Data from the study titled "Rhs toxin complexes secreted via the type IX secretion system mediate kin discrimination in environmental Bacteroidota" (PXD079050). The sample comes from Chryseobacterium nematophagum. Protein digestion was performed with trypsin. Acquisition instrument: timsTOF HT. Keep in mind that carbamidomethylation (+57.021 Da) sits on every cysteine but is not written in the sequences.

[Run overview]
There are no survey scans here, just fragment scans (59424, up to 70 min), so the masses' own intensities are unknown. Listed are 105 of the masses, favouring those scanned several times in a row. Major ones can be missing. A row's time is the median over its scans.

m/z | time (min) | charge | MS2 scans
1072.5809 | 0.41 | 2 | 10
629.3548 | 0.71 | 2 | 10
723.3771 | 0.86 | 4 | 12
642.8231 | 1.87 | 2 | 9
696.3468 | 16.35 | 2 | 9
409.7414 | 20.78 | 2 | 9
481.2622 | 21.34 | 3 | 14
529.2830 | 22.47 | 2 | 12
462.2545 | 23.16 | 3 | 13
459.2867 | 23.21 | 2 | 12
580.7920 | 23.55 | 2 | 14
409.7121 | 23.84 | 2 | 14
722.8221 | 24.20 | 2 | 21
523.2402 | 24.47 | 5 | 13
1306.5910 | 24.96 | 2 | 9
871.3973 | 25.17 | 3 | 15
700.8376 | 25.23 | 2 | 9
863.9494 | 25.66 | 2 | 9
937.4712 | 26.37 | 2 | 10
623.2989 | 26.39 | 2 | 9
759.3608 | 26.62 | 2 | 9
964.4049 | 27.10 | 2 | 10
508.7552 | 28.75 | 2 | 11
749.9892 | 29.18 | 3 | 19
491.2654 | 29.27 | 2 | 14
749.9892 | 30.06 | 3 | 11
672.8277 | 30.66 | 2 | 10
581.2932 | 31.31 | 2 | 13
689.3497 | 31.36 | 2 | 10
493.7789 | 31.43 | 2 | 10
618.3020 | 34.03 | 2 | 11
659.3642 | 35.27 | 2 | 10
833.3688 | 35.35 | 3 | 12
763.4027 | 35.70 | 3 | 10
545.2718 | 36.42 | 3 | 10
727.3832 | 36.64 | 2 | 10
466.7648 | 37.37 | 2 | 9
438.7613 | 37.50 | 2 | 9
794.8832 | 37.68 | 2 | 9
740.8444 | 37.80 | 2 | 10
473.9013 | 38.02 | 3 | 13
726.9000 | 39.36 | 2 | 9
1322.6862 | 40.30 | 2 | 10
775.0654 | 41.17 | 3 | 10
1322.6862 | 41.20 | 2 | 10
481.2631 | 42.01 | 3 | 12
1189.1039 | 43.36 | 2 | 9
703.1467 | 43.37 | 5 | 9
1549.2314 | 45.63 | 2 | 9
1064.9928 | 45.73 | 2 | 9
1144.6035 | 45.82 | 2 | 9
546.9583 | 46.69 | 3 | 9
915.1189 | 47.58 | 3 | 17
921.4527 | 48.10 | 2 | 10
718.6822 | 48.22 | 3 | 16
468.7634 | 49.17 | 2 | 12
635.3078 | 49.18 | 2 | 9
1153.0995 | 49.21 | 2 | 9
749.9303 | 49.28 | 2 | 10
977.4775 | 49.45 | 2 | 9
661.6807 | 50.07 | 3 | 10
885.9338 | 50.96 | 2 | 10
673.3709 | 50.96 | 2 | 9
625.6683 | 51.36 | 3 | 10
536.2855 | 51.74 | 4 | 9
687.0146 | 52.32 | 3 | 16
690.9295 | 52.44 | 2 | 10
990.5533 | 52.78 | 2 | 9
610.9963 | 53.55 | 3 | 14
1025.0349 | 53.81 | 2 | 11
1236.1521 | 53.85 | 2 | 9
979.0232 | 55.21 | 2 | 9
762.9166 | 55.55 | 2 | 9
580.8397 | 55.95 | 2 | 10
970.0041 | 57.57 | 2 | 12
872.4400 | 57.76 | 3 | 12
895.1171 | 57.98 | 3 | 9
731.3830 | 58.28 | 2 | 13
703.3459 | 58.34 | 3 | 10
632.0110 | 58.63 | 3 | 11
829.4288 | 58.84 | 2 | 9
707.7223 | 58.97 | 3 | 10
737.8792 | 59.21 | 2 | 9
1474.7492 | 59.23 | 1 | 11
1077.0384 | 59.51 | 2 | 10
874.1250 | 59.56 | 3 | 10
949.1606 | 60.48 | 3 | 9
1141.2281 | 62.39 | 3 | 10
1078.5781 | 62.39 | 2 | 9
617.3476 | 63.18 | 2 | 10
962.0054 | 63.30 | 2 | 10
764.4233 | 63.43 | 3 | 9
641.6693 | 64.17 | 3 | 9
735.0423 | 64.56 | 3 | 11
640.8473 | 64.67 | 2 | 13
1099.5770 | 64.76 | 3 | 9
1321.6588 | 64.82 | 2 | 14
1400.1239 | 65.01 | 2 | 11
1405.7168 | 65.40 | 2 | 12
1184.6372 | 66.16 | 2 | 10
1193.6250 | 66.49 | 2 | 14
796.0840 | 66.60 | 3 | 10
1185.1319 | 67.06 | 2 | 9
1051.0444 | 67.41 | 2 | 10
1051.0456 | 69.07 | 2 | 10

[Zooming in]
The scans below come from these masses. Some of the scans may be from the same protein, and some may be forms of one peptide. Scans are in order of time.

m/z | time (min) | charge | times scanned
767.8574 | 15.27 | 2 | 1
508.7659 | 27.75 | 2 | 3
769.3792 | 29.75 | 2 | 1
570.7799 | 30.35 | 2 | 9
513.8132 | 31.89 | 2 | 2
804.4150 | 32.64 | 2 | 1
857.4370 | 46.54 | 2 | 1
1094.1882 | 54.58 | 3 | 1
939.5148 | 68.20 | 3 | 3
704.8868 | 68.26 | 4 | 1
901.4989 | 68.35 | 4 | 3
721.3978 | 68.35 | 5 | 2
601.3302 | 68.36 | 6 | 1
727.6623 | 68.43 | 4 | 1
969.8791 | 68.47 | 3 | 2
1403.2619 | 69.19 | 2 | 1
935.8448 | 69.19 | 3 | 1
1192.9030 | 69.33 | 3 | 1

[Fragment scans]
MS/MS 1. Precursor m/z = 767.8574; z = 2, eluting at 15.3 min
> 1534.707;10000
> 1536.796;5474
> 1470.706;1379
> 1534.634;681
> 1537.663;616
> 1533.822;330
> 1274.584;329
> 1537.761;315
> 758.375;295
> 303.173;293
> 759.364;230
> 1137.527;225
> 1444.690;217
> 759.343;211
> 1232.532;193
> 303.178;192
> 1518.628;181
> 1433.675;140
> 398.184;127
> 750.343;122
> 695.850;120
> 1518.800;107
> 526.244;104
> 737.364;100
Annotation:
1534.707: precursor
1274.584: y10
1137.527: y9
759.343: precursor-NH3(2+)
1232.532: b10
303.178: y2
398.184: b3
526.244: b4
Candidates:
#1 M[Oxidation]IHQGNKYEDQR | 90%
From: Sugar epimerase (D1632_06610, A0A3M7LBE6)

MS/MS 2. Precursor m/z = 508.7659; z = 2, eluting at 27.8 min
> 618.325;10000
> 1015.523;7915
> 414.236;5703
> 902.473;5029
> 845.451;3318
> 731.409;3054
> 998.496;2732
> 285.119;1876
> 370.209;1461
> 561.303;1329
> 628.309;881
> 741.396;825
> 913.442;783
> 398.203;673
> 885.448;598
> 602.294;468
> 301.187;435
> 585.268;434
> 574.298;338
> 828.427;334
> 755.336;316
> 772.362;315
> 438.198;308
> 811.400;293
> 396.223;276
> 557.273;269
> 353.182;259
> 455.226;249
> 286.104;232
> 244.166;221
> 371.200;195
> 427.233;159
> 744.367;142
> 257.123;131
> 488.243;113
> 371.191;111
Annotation: no ion series assigned
Candidates: unassigned

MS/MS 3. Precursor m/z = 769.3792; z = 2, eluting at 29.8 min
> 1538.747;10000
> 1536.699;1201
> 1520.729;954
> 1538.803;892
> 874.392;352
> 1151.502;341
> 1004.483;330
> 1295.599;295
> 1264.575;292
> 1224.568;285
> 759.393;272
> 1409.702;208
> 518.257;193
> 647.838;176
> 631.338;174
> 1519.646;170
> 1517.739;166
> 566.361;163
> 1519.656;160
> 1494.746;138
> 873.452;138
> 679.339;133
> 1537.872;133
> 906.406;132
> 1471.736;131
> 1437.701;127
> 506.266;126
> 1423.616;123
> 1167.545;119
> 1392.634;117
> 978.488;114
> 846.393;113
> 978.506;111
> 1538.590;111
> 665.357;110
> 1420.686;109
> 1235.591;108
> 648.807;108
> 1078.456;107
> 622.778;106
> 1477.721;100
Annotation:
1004.483: y8
1295.599: y11
1224.568: y10
759.393: y6
518.257: y4
631.338: y5
873.452: y7
1167.545: y9
Candidates:
#1 IEAGYMNQIQENK | 90%
From: DUF2490 domain-containing protein (D1632_08875, A0A3M7LCB8)

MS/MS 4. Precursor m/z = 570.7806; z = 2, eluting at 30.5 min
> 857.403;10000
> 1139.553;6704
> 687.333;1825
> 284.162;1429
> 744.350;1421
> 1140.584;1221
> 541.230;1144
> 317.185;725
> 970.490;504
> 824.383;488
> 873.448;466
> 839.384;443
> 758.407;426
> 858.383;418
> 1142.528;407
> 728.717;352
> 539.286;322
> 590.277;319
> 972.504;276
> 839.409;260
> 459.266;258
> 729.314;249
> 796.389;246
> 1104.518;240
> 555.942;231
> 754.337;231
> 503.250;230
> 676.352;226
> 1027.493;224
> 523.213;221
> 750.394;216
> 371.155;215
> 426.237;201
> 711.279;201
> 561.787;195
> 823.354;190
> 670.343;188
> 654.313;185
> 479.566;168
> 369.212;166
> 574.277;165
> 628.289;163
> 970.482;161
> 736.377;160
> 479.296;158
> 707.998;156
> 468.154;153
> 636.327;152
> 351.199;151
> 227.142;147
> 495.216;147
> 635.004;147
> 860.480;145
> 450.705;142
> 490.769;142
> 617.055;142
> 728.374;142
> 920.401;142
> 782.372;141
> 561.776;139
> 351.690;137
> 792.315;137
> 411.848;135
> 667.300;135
Annotation: no ion series assigned
Candidates: no confident match

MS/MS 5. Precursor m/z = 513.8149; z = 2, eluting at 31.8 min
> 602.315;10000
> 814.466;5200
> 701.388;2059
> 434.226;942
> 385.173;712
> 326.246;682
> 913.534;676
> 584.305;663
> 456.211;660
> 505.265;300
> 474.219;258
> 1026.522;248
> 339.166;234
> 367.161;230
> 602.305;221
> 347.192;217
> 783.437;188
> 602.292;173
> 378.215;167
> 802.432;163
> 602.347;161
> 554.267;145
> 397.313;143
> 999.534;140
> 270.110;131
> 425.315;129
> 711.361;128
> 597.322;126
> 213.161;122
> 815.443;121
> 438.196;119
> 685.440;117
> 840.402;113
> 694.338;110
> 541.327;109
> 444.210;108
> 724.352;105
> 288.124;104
Annotation: no ion series assigned
Candidates: no peptide assigned

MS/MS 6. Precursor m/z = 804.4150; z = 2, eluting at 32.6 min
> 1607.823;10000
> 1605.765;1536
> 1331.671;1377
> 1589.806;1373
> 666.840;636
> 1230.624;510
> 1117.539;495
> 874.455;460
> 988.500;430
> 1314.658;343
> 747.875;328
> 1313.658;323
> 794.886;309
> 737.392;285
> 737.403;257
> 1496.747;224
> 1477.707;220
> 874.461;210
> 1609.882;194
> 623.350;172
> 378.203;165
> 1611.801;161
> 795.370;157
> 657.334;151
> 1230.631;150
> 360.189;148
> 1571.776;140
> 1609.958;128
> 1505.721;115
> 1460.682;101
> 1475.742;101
Annotation:
1607.823: precursor
1331.671: y11
1230.624: y10
1117.539: y9
874.455: y7
988.500: y8
1314.658: y11-H2O isotope
747.875: y12(2+)
1313.658: y11-H2O
737.392: y6
1477.707: y12-NH3
623.350: y5
378.203: b3
657.334: y11-H2O(2+)
360.189: b3-H2O
Candidates:
#1 IYTIENHNTSFIR | 99%
From: Sugar epimerase (D1632_06610, A0A3M7LBE6)

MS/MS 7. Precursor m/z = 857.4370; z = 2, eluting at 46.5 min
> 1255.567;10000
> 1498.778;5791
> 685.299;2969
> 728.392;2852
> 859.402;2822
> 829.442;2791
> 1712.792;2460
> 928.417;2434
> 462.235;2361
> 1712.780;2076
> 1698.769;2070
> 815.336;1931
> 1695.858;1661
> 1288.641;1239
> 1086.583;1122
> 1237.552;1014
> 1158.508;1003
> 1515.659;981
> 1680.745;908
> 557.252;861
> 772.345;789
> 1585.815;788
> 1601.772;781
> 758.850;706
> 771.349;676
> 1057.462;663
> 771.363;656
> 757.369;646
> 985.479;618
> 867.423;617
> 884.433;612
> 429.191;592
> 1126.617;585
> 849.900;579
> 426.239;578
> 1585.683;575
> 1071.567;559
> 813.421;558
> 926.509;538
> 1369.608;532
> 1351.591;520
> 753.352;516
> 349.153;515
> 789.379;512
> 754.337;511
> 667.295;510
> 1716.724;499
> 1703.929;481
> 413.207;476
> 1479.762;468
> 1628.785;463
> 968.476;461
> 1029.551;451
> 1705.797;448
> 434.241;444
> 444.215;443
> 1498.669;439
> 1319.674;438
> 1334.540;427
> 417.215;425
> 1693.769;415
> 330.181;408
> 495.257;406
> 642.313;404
Annotation:
1498.778: y14
728.392: y6
829.442: y7
1288.641: y12
1086.583: y10
772.345: b9
1585.815: y15
867.423: b10-H2O
426.239: b5
813.421: y16-NH3(2+)
754.337: b9-H2O
667.295: b8-H2O
413.207: internal PLSD
968.476: b11-H2O
1029.551: y9
495.257: b6-H2O
Candidates:
#1 AGSPLSDGSITPDDILR | 99%
From: DNA-directed RNA polymerase subunit beta' (rpoC, A0A3M7L5P4)

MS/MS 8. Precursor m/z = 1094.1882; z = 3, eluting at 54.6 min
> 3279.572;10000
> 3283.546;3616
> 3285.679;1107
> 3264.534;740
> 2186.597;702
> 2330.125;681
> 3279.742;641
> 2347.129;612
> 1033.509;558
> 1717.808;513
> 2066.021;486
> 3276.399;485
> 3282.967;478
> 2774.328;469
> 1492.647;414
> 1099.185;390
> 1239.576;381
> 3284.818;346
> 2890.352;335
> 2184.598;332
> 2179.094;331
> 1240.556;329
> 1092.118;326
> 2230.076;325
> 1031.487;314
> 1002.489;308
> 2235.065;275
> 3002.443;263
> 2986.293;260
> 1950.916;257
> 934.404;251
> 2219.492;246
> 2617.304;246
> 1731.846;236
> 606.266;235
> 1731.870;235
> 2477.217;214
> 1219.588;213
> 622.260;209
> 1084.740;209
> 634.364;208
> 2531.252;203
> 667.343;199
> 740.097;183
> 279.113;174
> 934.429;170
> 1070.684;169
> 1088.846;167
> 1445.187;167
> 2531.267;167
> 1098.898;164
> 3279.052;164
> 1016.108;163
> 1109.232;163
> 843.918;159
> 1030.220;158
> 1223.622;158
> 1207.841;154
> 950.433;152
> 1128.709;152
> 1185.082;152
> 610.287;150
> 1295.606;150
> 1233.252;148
Annotation:
2330.125: b21-NH3
2347.129: b21
1717.808: y16
2774.328: y25
2230.076: y20
1031.487: b18(2+)
3002.443: y27
934.404: y8
1731.846: b15
606.266: y5
1219.588: y11
622.260: b5
2531.252: y23
279.113: b2
1445.187: y26(2+)
950.433: b8
610.287: y11(2+)
Candidates:
#1 FMLDDQSLTYLHVPAGCITAIQAEEENSK | 90%
From: Sugar epimerase (D1632_06610, A0A3M7LBE6)

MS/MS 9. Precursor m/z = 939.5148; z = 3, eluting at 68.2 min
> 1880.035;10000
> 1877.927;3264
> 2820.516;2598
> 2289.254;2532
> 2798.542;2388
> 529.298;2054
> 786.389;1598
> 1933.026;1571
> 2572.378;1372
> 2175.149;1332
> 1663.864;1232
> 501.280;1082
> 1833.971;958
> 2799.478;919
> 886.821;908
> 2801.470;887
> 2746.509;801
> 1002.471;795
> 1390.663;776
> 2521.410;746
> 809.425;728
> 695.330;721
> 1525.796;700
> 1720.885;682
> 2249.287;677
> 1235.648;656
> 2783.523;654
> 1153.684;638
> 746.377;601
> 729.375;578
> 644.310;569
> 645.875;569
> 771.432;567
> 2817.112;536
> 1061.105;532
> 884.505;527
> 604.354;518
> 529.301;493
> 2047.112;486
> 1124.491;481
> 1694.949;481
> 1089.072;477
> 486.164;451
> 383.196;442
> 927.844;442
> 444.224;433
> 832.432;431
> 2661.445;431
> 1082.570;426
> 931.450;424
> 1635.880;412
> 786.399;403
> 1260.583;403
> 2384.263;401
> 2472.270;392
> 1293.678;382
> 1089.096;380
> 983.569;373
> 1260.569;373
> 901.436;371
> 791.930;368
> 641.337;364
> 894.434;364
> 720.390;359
Annotation:
529.298: y5
1933.026: b19
2175.149: b21
1663.864: b16
1833.971: b18
886.821: y25(3+)
2521.410: y24
809.425: b8
1720.885: b17
2249.287: y21
1153.684: y11
645.875: y12(2+)
771.432: y7
1061.105: y20(2+)
884.505: y8
1694.949: y16
832.432: b16(2+)
983.569: y9
720.390: b14(2+)
Candidates:
#1 ASHSGQKLELALGFSHGIVLELPGEVK | 99%
From: Large ribosomal subunit protein uL6 (rplF, A0A3M7TEP5)

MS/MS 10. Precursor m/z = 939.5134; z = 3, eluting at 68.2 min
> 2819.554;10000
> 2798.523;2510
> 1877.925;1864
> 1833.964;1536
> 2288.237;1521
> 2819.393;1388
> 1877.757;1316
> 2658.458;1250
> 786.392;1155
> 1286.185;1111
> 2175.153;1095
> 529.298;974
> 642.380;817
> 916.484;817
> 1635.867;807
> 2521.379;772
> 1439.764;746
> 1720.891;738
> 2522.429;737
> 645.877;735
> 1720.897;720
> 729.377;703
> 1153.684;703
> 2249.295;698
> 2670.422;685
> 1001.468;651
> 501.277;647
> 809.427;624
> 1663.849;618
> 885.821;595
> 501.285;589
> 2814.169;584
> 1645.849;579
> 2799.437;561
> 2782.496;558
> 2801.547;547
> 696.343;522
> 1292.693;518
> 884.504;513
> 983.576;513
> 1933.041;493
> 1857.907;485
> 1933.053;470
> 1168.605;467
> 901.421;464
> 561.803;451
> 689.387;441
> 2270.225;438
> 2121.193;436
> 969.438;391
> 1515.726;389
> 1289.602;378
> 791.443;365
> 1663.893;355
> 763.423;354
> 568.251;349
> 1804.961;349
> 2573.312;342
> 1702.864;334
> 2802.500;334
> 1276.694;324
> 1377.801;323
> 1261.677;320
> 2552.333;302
Same precursor as scan 9 and at about the same time. Shared peaks include scan 9's b21, y5, y8, y9, y11, y12(2+), y21 and y24.
Annotation:
1833.964: b18
2288.237: b22
2658.458: y25
1286.185: b25(2+)
2175.153: b21
529.298: y5
642.380: y6
1635.867: a16
2521.379: y24
1439.764: b14
1720.891: b17
645.877: y12(2+)
1153.684: y11
2249.295: y21
2670.422: b26
809.427: b8
1663.849: b16
1645.849: b16-H2O
696.343: b7
1292.693: b13
884.504: y8
983.576: y9
1933.041: b19
561.803: b11(2+)
689.387: y13(2+)
2270.225: b22-H2O
2121.193: y20
791.443: y15(2+)
568.251: b6
1702.864: b17-H2O
Candidates:
#1 ASHSGQKLELALGFSHGIVLELPGEVK | 99%
From: Large ribosomal subunit protein uL6 (rplF, A0A3M7TEP5)

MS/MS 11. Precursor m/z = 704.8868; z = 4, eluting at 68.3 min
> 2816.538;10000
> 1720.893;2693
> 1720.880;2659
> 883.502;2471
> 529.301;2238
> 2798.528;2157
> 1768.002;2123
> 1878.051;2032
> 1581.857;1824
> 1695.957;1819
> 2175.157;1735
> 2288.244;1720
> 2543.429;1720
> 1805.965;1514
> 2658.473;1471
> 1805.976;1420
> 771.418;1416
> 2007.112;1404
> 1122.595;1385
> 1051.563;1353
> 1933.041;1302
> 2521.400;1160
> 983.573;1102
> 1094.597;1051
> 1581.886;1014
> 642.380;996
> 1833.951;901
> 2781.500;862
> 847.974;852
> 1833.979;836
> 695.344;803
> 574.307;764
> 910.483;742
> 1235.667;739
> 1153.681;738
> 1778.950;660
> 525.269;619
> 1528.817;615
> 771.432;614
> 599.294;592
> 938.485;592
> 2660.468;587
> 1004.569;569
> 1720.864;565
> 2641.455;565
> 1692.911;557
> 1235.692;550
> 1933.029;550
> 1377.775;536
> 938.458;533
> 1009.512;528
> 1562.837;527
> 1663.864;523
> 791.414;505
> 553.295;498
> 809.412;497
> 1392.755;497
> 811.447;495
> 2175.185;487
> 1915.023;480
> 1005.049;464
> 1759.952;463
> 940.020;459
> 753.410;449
The same neutral mass as scan 10, in a different charge state and at about the same time. The peaks in common include that scan's b21, b22, y5, y6, y9, y11, y24 and y25.
Annotation:
2816.538: precursor
1720.880: b17
883.502: y17(2+)
529.301: y5
1581.857: y15
2175.157: b21
2288.244: b22
1805.965: a18
2658.473: y25
771.418: y7
1122.595: b11
1051.563: b10
2521.400: y24
983.573: y9
1094.597: a11
642.380: y6
1833.951: b18
847.974: y16(2+)
574.307: b17(3+)
1235.667: b12
1153.681: y11
1004.569: y19(2+)
2641.455: y25-NH3
1933.029: b19
1377.775: y13
938.458: b9
1663.864: b16
791.414: b8-H2O
553.295: b11-NH3(2+)
809.412: b8
1915.023: b19-H2O
940.020: y18(2+)
753.410: y7-H2O
Candidates:
#1 ASHSGQKLELALGFSHGIVLELPGEVK | 99%
From: Large ribosomal subunit protein uL6 (rplF, A0A3M7TEP5)

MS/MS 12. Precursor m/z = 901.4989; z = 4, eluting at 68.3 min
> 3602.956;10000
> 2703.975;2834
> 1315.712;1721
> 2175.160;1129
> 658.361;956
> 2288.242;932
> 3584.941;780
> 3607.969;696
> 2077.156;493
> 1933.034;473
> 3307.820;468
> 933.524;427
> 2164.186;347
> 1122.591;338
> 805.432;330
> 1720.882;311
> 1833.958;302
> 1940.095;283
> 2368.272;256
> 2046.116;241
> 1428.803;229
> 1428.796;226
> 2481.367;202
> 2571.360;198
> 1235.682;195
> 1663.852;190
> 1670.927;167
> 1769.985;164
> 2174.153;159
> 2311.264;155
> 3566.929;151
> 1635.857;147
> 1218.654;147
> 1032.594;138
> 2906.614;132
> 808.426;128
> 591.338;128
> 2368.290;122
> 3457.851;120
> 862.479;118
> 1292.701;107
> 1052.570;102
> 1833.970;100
Compared with scan 9, the neutral mass is about 786.44 Da heavier. Shared peaks include scan 9's b16, b17, b18, b19 and b21. Moved by the same mass: scan 9's y8 to 1670.927 (y15 here), y9 to 1769.985 (y16 here), y11 to 1940.095 (y18 here), y16 to 2481.367 (y23 here), y24 to 3307.820 (y31 here).
Annotation:
3602.956: precursor
1315.712: y12
2175.160: b21
658.361: y12(2+)
2288.242: b22
2077.156: y19
1933.034: b19
3307.820: y31
933.524: y8
2164.186: y20
1122.591: b11
805.432: y7
1720.882: b17
1833.958: b18
1940.095: y18
2368.272: y22
2046.116: b20
1428.796: y13
2481.367: y23
2571.360: b25
1235.682: b12
1663.852: b16
1670.927: y15
1769.985: y16
2311.264: y21
1635.857: a16
1218.654: y11
1032.594: y9
591.338: y5
1292.701: b13
Candidates:
#1 ASHSGQKLELALGFSHGIVLELPGEVKVDTLTEK | 99%
From: Large ribosomal subunit protein uL6 (rplF, A0A3M7TEP5)

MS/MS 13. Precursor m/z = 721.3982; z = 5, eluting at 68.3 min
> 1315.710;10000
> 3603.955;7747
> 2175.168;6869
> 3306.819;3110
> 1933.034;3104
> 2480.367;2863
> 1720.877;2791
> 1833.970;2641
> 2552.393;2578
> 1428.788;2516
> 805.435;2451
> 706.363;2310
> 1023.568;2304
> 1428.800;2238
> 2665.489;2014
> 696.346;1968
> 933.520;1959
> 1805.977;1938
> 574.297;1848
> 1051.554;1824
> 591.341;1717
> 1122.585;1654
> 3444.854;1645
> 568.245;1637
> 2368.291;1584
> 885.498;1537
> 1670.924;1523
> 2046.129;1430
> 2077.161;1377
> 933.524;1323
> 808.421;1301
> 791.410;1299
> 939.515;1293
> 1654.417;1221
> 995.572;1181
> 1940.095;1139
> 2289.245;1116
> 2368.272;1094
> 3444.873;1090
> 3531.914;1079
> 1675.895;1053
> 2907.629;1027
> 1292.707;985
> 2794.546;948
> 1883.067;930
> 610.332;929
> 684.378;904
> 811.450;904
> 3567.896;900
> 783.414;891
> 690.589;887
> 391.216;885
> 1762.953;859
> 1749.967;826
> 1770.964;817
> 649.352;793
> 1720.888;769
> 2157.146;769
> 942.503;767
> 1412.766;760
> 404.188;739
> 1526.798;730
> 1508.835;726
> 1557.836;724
Same neutral mass as scan 12, at another charge and at about the same time. Shared peaks include that scan's y7, y8, y12, y13, y15, y18, y19 and y22.
Annotation:
1315.710: y12
2175.168: b21
1933.034: b19
1720.877: b17
1833.970: b18
2552.393: y24
805.435: y7
706.363: y6
1023.568: b20(2+)
1428.800: y13
2665.489: y25
696.346: b7
933.520: b27(3+)
1805.977: a18
574.297: b17(3+)
1051.554: b10
591.341: y5
1122.585: b11
568.245: b6
885.498: y16(2+)
1670.924: y15
2046.129: b20
2077.161: y19
933.524: y8
791.410: b8-H2O
1654.417: y31(2+)
1940.095: y18
2368.272: y22
3444.873: y32
3531.914: y33
2907.629: y27
1292.707: b13
2794.546: y26
1883.067: y17
649.352: y12-H2O(2+)
2157.146: b21-H2O
1526.798: b15
1557.836: y14
Candidates:
#1 ASHSGQKLELALGFSHGIVLELPGEVKVDTLTEK | 99%
From: Large ribosomal subunit protein uL6 (rplF, A0A3M7TEP5)

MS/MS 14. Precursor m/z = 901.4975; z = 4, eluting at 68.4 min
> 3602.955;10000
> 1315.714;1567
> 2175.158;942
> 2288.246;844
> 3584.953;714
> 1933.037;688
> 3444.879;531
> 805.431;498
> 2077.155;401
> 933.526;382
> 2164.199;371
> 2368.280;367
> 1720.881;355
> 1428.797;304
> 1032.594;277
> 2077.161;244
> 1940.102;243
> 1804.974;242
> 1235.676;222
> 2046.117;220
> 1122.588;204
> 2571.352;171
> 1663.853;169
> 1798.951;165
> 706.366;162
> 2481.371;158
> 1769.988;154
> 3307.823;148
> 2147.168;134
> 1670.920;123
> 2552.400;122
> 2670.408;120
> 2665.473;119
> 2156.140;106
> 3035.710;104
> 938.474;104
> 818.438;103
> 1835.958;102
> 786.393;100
Same precursor as scan 12 and at about the same time. The peaks in common include that scan's y15, y16, y18, y19, y20, y22, y23 and y31.
Annotation:
3602.955: precursor
1315.714: y12
2175.158: b21
2288.246: b22
1933.037: b19
3444.879: y32
805.431: y7
2077.155: y19
933.526: y8
2164.199: y20
2368.280: y22
1720.881: b17
1428.797: y13
1032.594: y9
1940.102: y18
1235.676: b12
2046.117: b20
1122.588: b11
2571.352: b25
1663.853: b16
706.366: y6
2481.371: y23
1769.988: y16
3307.823: y31
2147.168: y20-NH3
1670.920: y15
2552.400: y24
2670.408: b26
2665.473: y25
3035.710: y28
938.474: b9
Candidates:
#1 ASHSGQKLELALGFSHGIVLELPGEVKVDTLTEK | 99%
From: Large ribosomal subunit protein uL6 (rplF, A0A3M7TEP5)

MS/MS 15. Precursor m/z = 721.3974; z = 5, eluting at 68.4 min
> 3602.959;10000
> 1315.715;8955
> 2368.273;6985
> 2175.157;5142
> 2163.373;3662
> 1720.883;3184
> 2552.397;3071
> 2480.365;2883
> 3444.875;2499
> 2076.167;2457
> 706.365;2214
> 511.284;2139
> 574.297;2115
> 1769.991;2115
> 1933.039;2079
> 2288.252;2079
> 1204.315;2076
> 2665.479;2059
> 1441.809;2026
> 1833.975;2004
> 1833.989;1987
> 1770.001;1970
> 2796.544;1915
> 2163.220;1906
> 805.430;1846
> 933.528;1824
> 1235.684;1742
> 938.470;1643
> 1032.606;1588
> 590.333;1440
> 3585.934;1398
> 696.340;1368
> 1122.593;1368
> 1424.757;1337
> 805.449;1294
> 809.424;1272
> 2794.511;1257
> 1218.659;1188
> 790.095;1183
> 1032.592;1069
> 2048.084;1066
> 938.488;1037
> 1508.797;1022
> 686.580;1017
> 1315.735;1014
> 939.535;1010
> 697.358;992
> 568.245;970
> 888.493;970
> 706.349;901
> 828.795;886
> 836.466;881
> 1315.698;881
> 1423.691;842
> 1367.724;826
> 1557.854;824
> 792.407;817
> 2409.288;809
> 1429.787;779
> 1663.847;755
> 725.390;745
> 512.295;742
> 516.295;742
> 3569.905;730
The same precursor as scan 13 and at about the same time. The peaks in common include scan 13's y8, y12, y14, y22, y24, y25, y26 and y32.
Annotation:
3602.959: precursor
1315.715: y12
2368.273: y22
2175.157: b21
1720.883: b17
2552.397: y24
3444.875: y32
706.365: y6
511.284: internal PGEVK
574.297: b17(3+)
1769.991: y16
1933.039: b19
2288.252: b22
2665.479: y25
1833.975: b18
805.430: y7
933.528: y8
1235.684: b12
938.470: b9
696.340: b7
1122.593: b11
809.424: b8
2794.511: y26
1218.659: y11
790.095: y22(3+)
1032.592: y9
1508.797: b15-H2O
568.245: b6
1557.854: y14
792.407: b8-NH3
1663.847: b16
Candidates:
#1 ASHSGQKLELALGFSHGIVLELPGEVKVDTLTEK | 99%
From: Large ribosomal subunit protein uL6 (rplF, A0A3M7TEP5)

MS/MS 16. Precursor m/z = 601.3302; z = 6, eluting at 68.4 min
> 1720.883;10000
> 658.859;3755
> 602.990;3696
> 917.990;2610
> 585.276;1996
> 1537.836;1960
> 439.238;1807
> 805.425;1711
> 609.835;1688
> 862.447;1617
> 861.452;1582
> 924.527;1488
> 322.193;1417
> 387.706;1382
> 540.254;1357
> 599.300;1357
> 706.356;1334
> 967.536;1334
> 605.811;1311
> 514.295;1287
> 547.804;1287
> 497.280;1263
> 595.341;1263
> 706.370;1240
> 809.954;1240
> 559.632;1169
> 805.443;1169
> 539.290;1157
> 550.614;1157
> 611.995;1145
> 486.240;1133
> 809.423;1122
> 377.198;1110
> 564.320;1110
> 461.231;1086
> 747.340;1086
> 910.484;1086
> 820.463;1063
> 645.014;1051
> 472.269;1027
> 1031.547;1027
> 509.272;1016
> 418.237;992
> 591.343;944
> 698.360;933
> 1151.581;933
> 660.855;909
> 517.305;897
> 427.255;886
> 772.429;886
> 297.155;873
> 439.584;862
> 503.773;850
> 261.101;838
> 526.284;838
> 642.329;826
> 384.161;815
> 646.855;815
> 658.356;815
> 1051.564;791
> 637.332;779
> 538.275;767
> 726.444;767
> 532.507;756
The same neutral mass as scan 15, in a different charge state and at about the same time. Recurring here: that scan's b8, b17, y6 and y7.
Annotation:
1720.883: b17
439.238: y12(3+)
805.425: y7
609.835: y11(2+)
706.356: y6
611.995: b18(3+)
809.423: b8
377.198: y3
461.231: b9-NH3(2+)
645.014: b19(3+)
472.269: y4-H2O
591.343: y5
427.255: internal LELA
526.284: b10(2+)
646.855: b13(2+)
658.356: y12(2+)
1051.564: b10
Candidates:
#1 ASHSGQKLELALGFSHGIVLELPGEVKVDTLTEK | 90%
From: Large ribosomal subunit protein uL6 (rplF, A0A3M7TEP5)

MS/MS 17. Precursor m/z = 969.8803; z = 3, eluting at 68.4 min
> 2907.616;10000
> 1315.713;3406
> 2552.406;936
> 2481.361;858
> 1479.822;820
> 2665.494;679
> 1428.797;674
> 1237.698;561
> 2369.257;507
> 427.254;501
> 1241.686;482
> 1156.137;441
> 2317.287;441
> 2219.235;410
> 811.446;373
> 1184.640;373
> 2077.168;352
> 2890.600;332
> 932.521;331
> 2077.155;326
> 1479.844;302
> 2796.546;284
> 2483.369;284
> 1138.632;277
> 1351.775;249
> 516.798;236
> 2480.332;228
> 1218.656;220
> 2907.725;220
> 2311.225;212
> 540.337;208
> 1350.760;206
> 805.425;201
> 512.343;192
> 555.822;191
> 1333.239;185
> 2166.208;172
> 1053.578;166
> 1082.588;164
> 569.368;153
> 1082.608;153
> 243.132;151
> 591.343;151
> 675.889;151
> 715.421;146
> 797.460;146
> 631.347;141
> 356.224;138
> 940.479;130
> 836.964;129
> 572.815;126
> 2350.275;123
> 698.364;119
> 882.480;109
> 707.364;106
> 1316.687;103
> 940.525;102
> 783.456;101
Relative to scan 15, the neutral mass is about 695.33 Da lighter. Shared peaks include scan 15's y7, y11, y12, y24 and y25. Moved by the same mass: scan 15's b9 to 243.132 (b2 here), b11 to 427.254 (b4 here), b18 to 1138.632 (b11 here), b19 to 1237.698 (b12 here), b21 to 1479.822 (b14 here).
Annotation:
2907.616: precursor
1315.713: y12
2552.406: y24
2481.361: y23
1479.822: b14
2665.494: y25
1428.797: y13
1237.698: b12
427.254: b4
1156.137: y21(2+)
2317.287: b22
1184.640: y22(2+)
2077.155: y19
1138.632: b11
1351.775: b13 isotope
516.798: y9(2+)
1218.656: y11
2311.225: y21
540.337: b5
1350.760: b13
805.425: y7
512.343: a5
1333.239: y25(2+)
1082.588: y20(2+)
243.132: b2
591.343: y5
675.889: b13(2+)
356.224: b3
572.815: y10-NH3(2+)
2350.275: y22-H2O
Candidates:
#1 LELALGFSHGIVLELPGEVKVDTLTEK | 99%
From: Large ribosomal subunit protein uL6 (rplF, A0A3M7TEP5)

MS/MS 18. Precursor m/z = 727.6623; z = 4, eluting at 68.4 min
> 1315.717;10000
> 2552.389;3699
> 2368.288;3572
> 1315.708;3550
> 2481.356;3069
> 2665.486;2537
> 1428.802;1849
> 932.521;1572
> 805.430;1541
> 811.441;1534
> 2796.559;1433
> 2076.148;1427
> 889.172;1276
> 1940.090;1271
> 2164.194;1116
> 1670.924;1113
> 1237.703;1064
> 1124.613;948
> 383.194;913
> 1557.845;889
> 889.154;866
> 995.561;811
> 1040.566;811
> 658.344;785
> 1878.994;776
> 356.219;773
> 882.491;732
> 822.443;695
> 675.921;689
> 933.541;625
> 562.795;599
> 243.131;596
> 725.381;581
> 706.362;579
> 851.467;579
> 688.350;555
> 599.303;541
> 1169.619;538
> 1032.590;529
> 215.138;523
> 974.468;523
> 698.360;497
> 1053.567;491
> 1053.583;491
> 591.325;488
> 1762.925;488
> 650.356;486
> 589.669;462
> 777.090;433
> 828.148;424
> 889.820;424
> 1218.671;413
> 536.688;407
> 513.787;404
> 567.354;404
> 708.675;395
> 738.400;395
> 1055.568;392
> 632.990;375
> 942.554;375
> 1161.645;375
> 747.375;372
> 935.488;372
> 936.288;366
The same neutral mass as scan 17, in a different charge state and at about the same time. Recurring here: that scan's b12, y7, y11, y12, y13, y23, y24 and y25.
Annotation:
2552.389: y24
2368.288: y22
1315.708: y12
2481.356: y23
2665.486: y25
1428.802: y13
805.430: y7
889.172: y25(3+)
1940.090: y18
2164.194: y20
1670.924: y15
1237.703: b12
383.194: internal PGEV
1557.845: y14
356.219: b3
933.541: y8
243.131: b2
706.362: y6
851.467: y24(3+)
688.350: y6-H2O
1032.590: y9
215.138: a2
591.325: y5
1218.671: y11
1161.645: y10
Candidates:
#1 LELALGFSHGIVLELPGEVKVDTLTEK | 98%
From: Large ribosomal subunit protein uL6 (rplF, A0A3M7TEP5)

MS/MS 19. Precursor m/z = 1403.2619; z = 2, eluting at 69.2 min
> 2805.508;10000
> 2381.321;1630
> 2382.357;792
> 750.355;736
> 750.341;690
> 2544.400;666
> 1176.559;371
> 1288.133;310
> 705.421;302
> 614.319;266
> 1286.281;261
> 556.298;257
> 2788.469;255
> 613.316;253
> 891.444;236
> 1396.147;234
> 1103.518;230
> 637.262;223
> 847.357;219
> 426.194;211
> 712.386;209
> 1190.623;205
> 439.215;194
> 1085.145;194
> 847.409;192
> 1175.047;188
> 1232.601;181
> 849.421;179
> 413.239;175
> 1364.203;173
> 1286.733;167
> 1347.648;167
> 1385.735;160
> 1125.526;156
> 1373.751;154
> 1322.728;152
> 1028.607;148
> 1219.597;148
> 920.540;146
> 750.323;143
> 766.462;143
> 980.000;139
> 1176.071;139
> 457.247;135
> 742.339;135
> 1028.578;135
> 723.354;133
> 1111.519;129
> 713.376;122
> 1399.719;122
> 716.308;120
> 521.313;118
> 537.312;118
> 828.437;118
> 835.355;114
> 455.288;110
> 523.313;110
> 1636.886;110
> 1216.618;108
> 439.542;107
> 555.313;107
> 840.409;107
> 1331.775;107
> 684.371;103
Annotation:
2805.508: precursor
2381.321: y22
750.341: b6
2544.400: y23
705.421: y6
637.262: b5
1085.145: y20(2+)
847.409: b7
1028.578: y19(2+)
521.313: y4
Candidates:
#1 NFYPDLPIIVISGQESIDVAINFLK | 90%
From: Sigma-54-dependent Fis family transcriptional regulator (D1632_08245, A0A3M7LC93)

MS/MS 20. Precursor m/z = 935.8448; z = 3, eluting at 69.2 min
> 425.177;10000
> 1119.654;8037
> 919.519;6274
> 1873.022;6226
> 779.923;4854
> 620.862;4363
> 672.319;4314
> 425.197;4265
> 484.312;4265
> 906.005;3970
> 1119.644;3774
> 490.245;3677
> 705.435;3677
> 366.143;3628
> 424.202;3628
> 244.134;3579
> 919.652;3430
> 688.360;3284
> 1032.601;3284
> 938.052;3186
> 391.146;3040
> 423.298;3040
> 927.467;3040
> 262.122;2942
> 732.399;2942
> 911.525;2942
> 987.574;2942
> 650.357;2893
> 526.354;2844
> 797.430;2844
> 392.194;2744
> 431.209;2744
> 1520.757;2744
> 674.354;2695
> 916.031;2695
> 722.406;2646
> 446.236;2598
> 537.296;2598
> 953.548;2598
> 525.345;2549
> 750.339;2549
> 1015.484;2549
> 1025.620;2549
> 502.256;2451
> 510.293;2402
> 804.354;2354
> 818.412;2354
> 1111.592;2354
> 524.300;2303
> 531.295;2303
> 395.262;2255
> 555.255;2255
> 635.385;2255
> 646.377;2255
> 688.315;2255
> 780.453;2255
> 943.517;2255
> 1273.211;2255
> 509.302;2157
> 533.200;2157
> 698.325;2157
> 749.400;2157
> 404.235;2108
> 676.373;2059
Annotation:
425.177: b3
919.519: y8
1119.644: y10
705.435: y6
1032.601: y9
262.122: b2
1520.757: y14
750.339: b6
Candidates:
#1 NFYPDLPIIVISGQESIDVAINFLK | 90%
From: Sigma-54-dependent Fis family transcriptional regulator (D1632_08245, A0A3M7LC93)

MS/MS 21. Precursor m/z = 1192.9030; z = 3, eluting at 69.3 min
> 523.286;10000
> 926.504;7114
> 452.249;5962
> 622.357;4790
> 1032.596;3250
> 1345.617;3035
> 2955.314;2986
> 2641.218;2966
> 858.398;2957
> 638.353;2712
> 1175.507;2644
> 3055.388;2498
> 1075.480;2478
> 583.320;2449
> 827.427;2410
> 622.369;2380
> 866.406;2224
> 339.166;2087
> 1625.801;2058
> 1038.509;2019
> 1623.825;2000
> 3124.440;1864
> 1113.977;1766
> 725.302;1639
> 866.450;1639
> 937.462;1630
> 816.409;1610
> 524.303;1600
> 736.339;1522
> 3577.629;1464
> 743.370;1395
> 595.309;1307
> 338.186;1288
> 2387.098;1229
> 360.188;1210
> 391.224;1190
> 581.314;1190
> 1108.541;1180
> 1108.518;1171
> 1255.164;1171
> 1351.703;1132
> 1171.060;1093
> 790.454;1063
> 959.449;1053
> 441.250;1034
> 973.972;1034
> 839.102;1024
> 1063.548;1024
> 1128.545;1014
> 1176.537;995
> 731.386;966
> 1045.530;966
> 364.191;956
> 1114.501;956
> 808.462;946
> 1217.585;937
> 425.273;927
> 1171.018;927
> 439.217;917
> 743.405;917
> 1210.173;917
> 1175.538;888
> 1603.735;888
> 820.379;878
Annotation:
523.286: b5
452.249: b4
622.357: b6
1345.617: y11
2955.314: y25
858.398: y6
1175.507: y9
339.166: b3
1038.509: b10
937.462: b9
743.370: y5
338.186: y2
1108.518: b11-NH3
1351.703: b13
959.449: y7
1217.585: y20-H2O(2+)
1603.735: y13
Candidates:
#1 [Gln->pyro-Glu]-QVQLAVDEATSIIFMMNVEEGLTDTDYEIYR | 90%
From: GTPase Der (der, A0A3M7LAY3)

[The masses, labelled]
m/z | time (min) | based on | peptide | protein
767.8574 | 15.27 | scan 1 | M[Oxidation]IHQGNKYEDQR | Sugar epimerase (A0A3M7LBE6)
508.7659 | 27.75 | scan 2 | unlabelled | -
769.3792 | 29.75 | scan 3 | IEAGYMNQIQENK | DUF2490 domain-containing protein (A0A3M7LCB8)
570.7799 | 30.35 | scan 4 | unlabelled | -
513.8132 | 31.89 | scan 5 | unlabelled | -
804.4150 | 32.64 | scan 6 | IYTIENHNTSFIR | Sugar epimerase (A0A3M7LBE6)
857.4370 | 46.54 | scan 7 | AGSPLSDGSITPDDILR | rpoC
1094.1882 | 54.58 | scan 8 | FMLDDQSLTYLHVPAGCITAIQAEEENSK | Sugar epimerase (A0A3M7LBE6)
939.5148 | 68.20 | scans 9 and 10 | ASHSGQKLELALGFSHGIVLELPGEVK | rplF
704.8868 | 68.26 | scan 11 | ASHSGQKLELALGFSHGIVLELPGEVK | rplF
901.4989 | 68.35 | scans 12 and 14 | ASHSGQKLELALGFSHGIVLELPGEVKVDTLTEK | rplF
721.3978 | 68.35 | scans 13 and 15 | ASHSGQKLELALGFSHGIVLELPGEVKVDTLTEK | rplF
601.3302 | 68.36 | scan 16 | ASHSGQKLELALGFSHGIVLELPGEVKVDTLTEK | rplF
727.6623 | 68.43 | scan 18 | LELALGFSHGIVLELPGEVKVDTLTEK | rplF
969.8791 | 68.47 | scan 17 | LELALGFSHGIVLELPGEVKVDTLTEK | rplF
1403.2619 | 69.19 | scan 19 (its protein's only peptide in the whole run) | NFYPDLPIIVISGQESIDVAINFLK | Sigma-54-dependent Fis family transcriptional regulator (A0A3M7LC93) (rests on one peptide)
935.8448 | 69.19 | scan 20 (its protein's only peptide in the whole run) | NFYPDLPIIVISGQESIDVAINFLK | Sigma-54-dependent Fis family transcriptional regulator (A0A3M7LC93) (rests on one peptide)
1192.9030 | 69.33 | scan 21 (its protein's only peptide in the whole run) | [Gln->pyro-Glu]-QVQLAVDEATSIIFMMNVEEGLTDTDYEIYR | der (rests on one peptide)

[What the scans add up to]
- Scans 1, 6 and 8: 3 peptides of Sugar epimerase (D1632_06610, A0A3M7LBE6). These scans cover residues 5-16, 33-45 and 86-114 of its 139 residues.
- Scans 9, 10, 11, 12, 13, 14, 15, 16, 17 and 18: 3 peptides of Large ribosomal subunit protein uL6 (rplF, A0A3M7TEP5). These scans cover residues 96-129 of its 181 residues.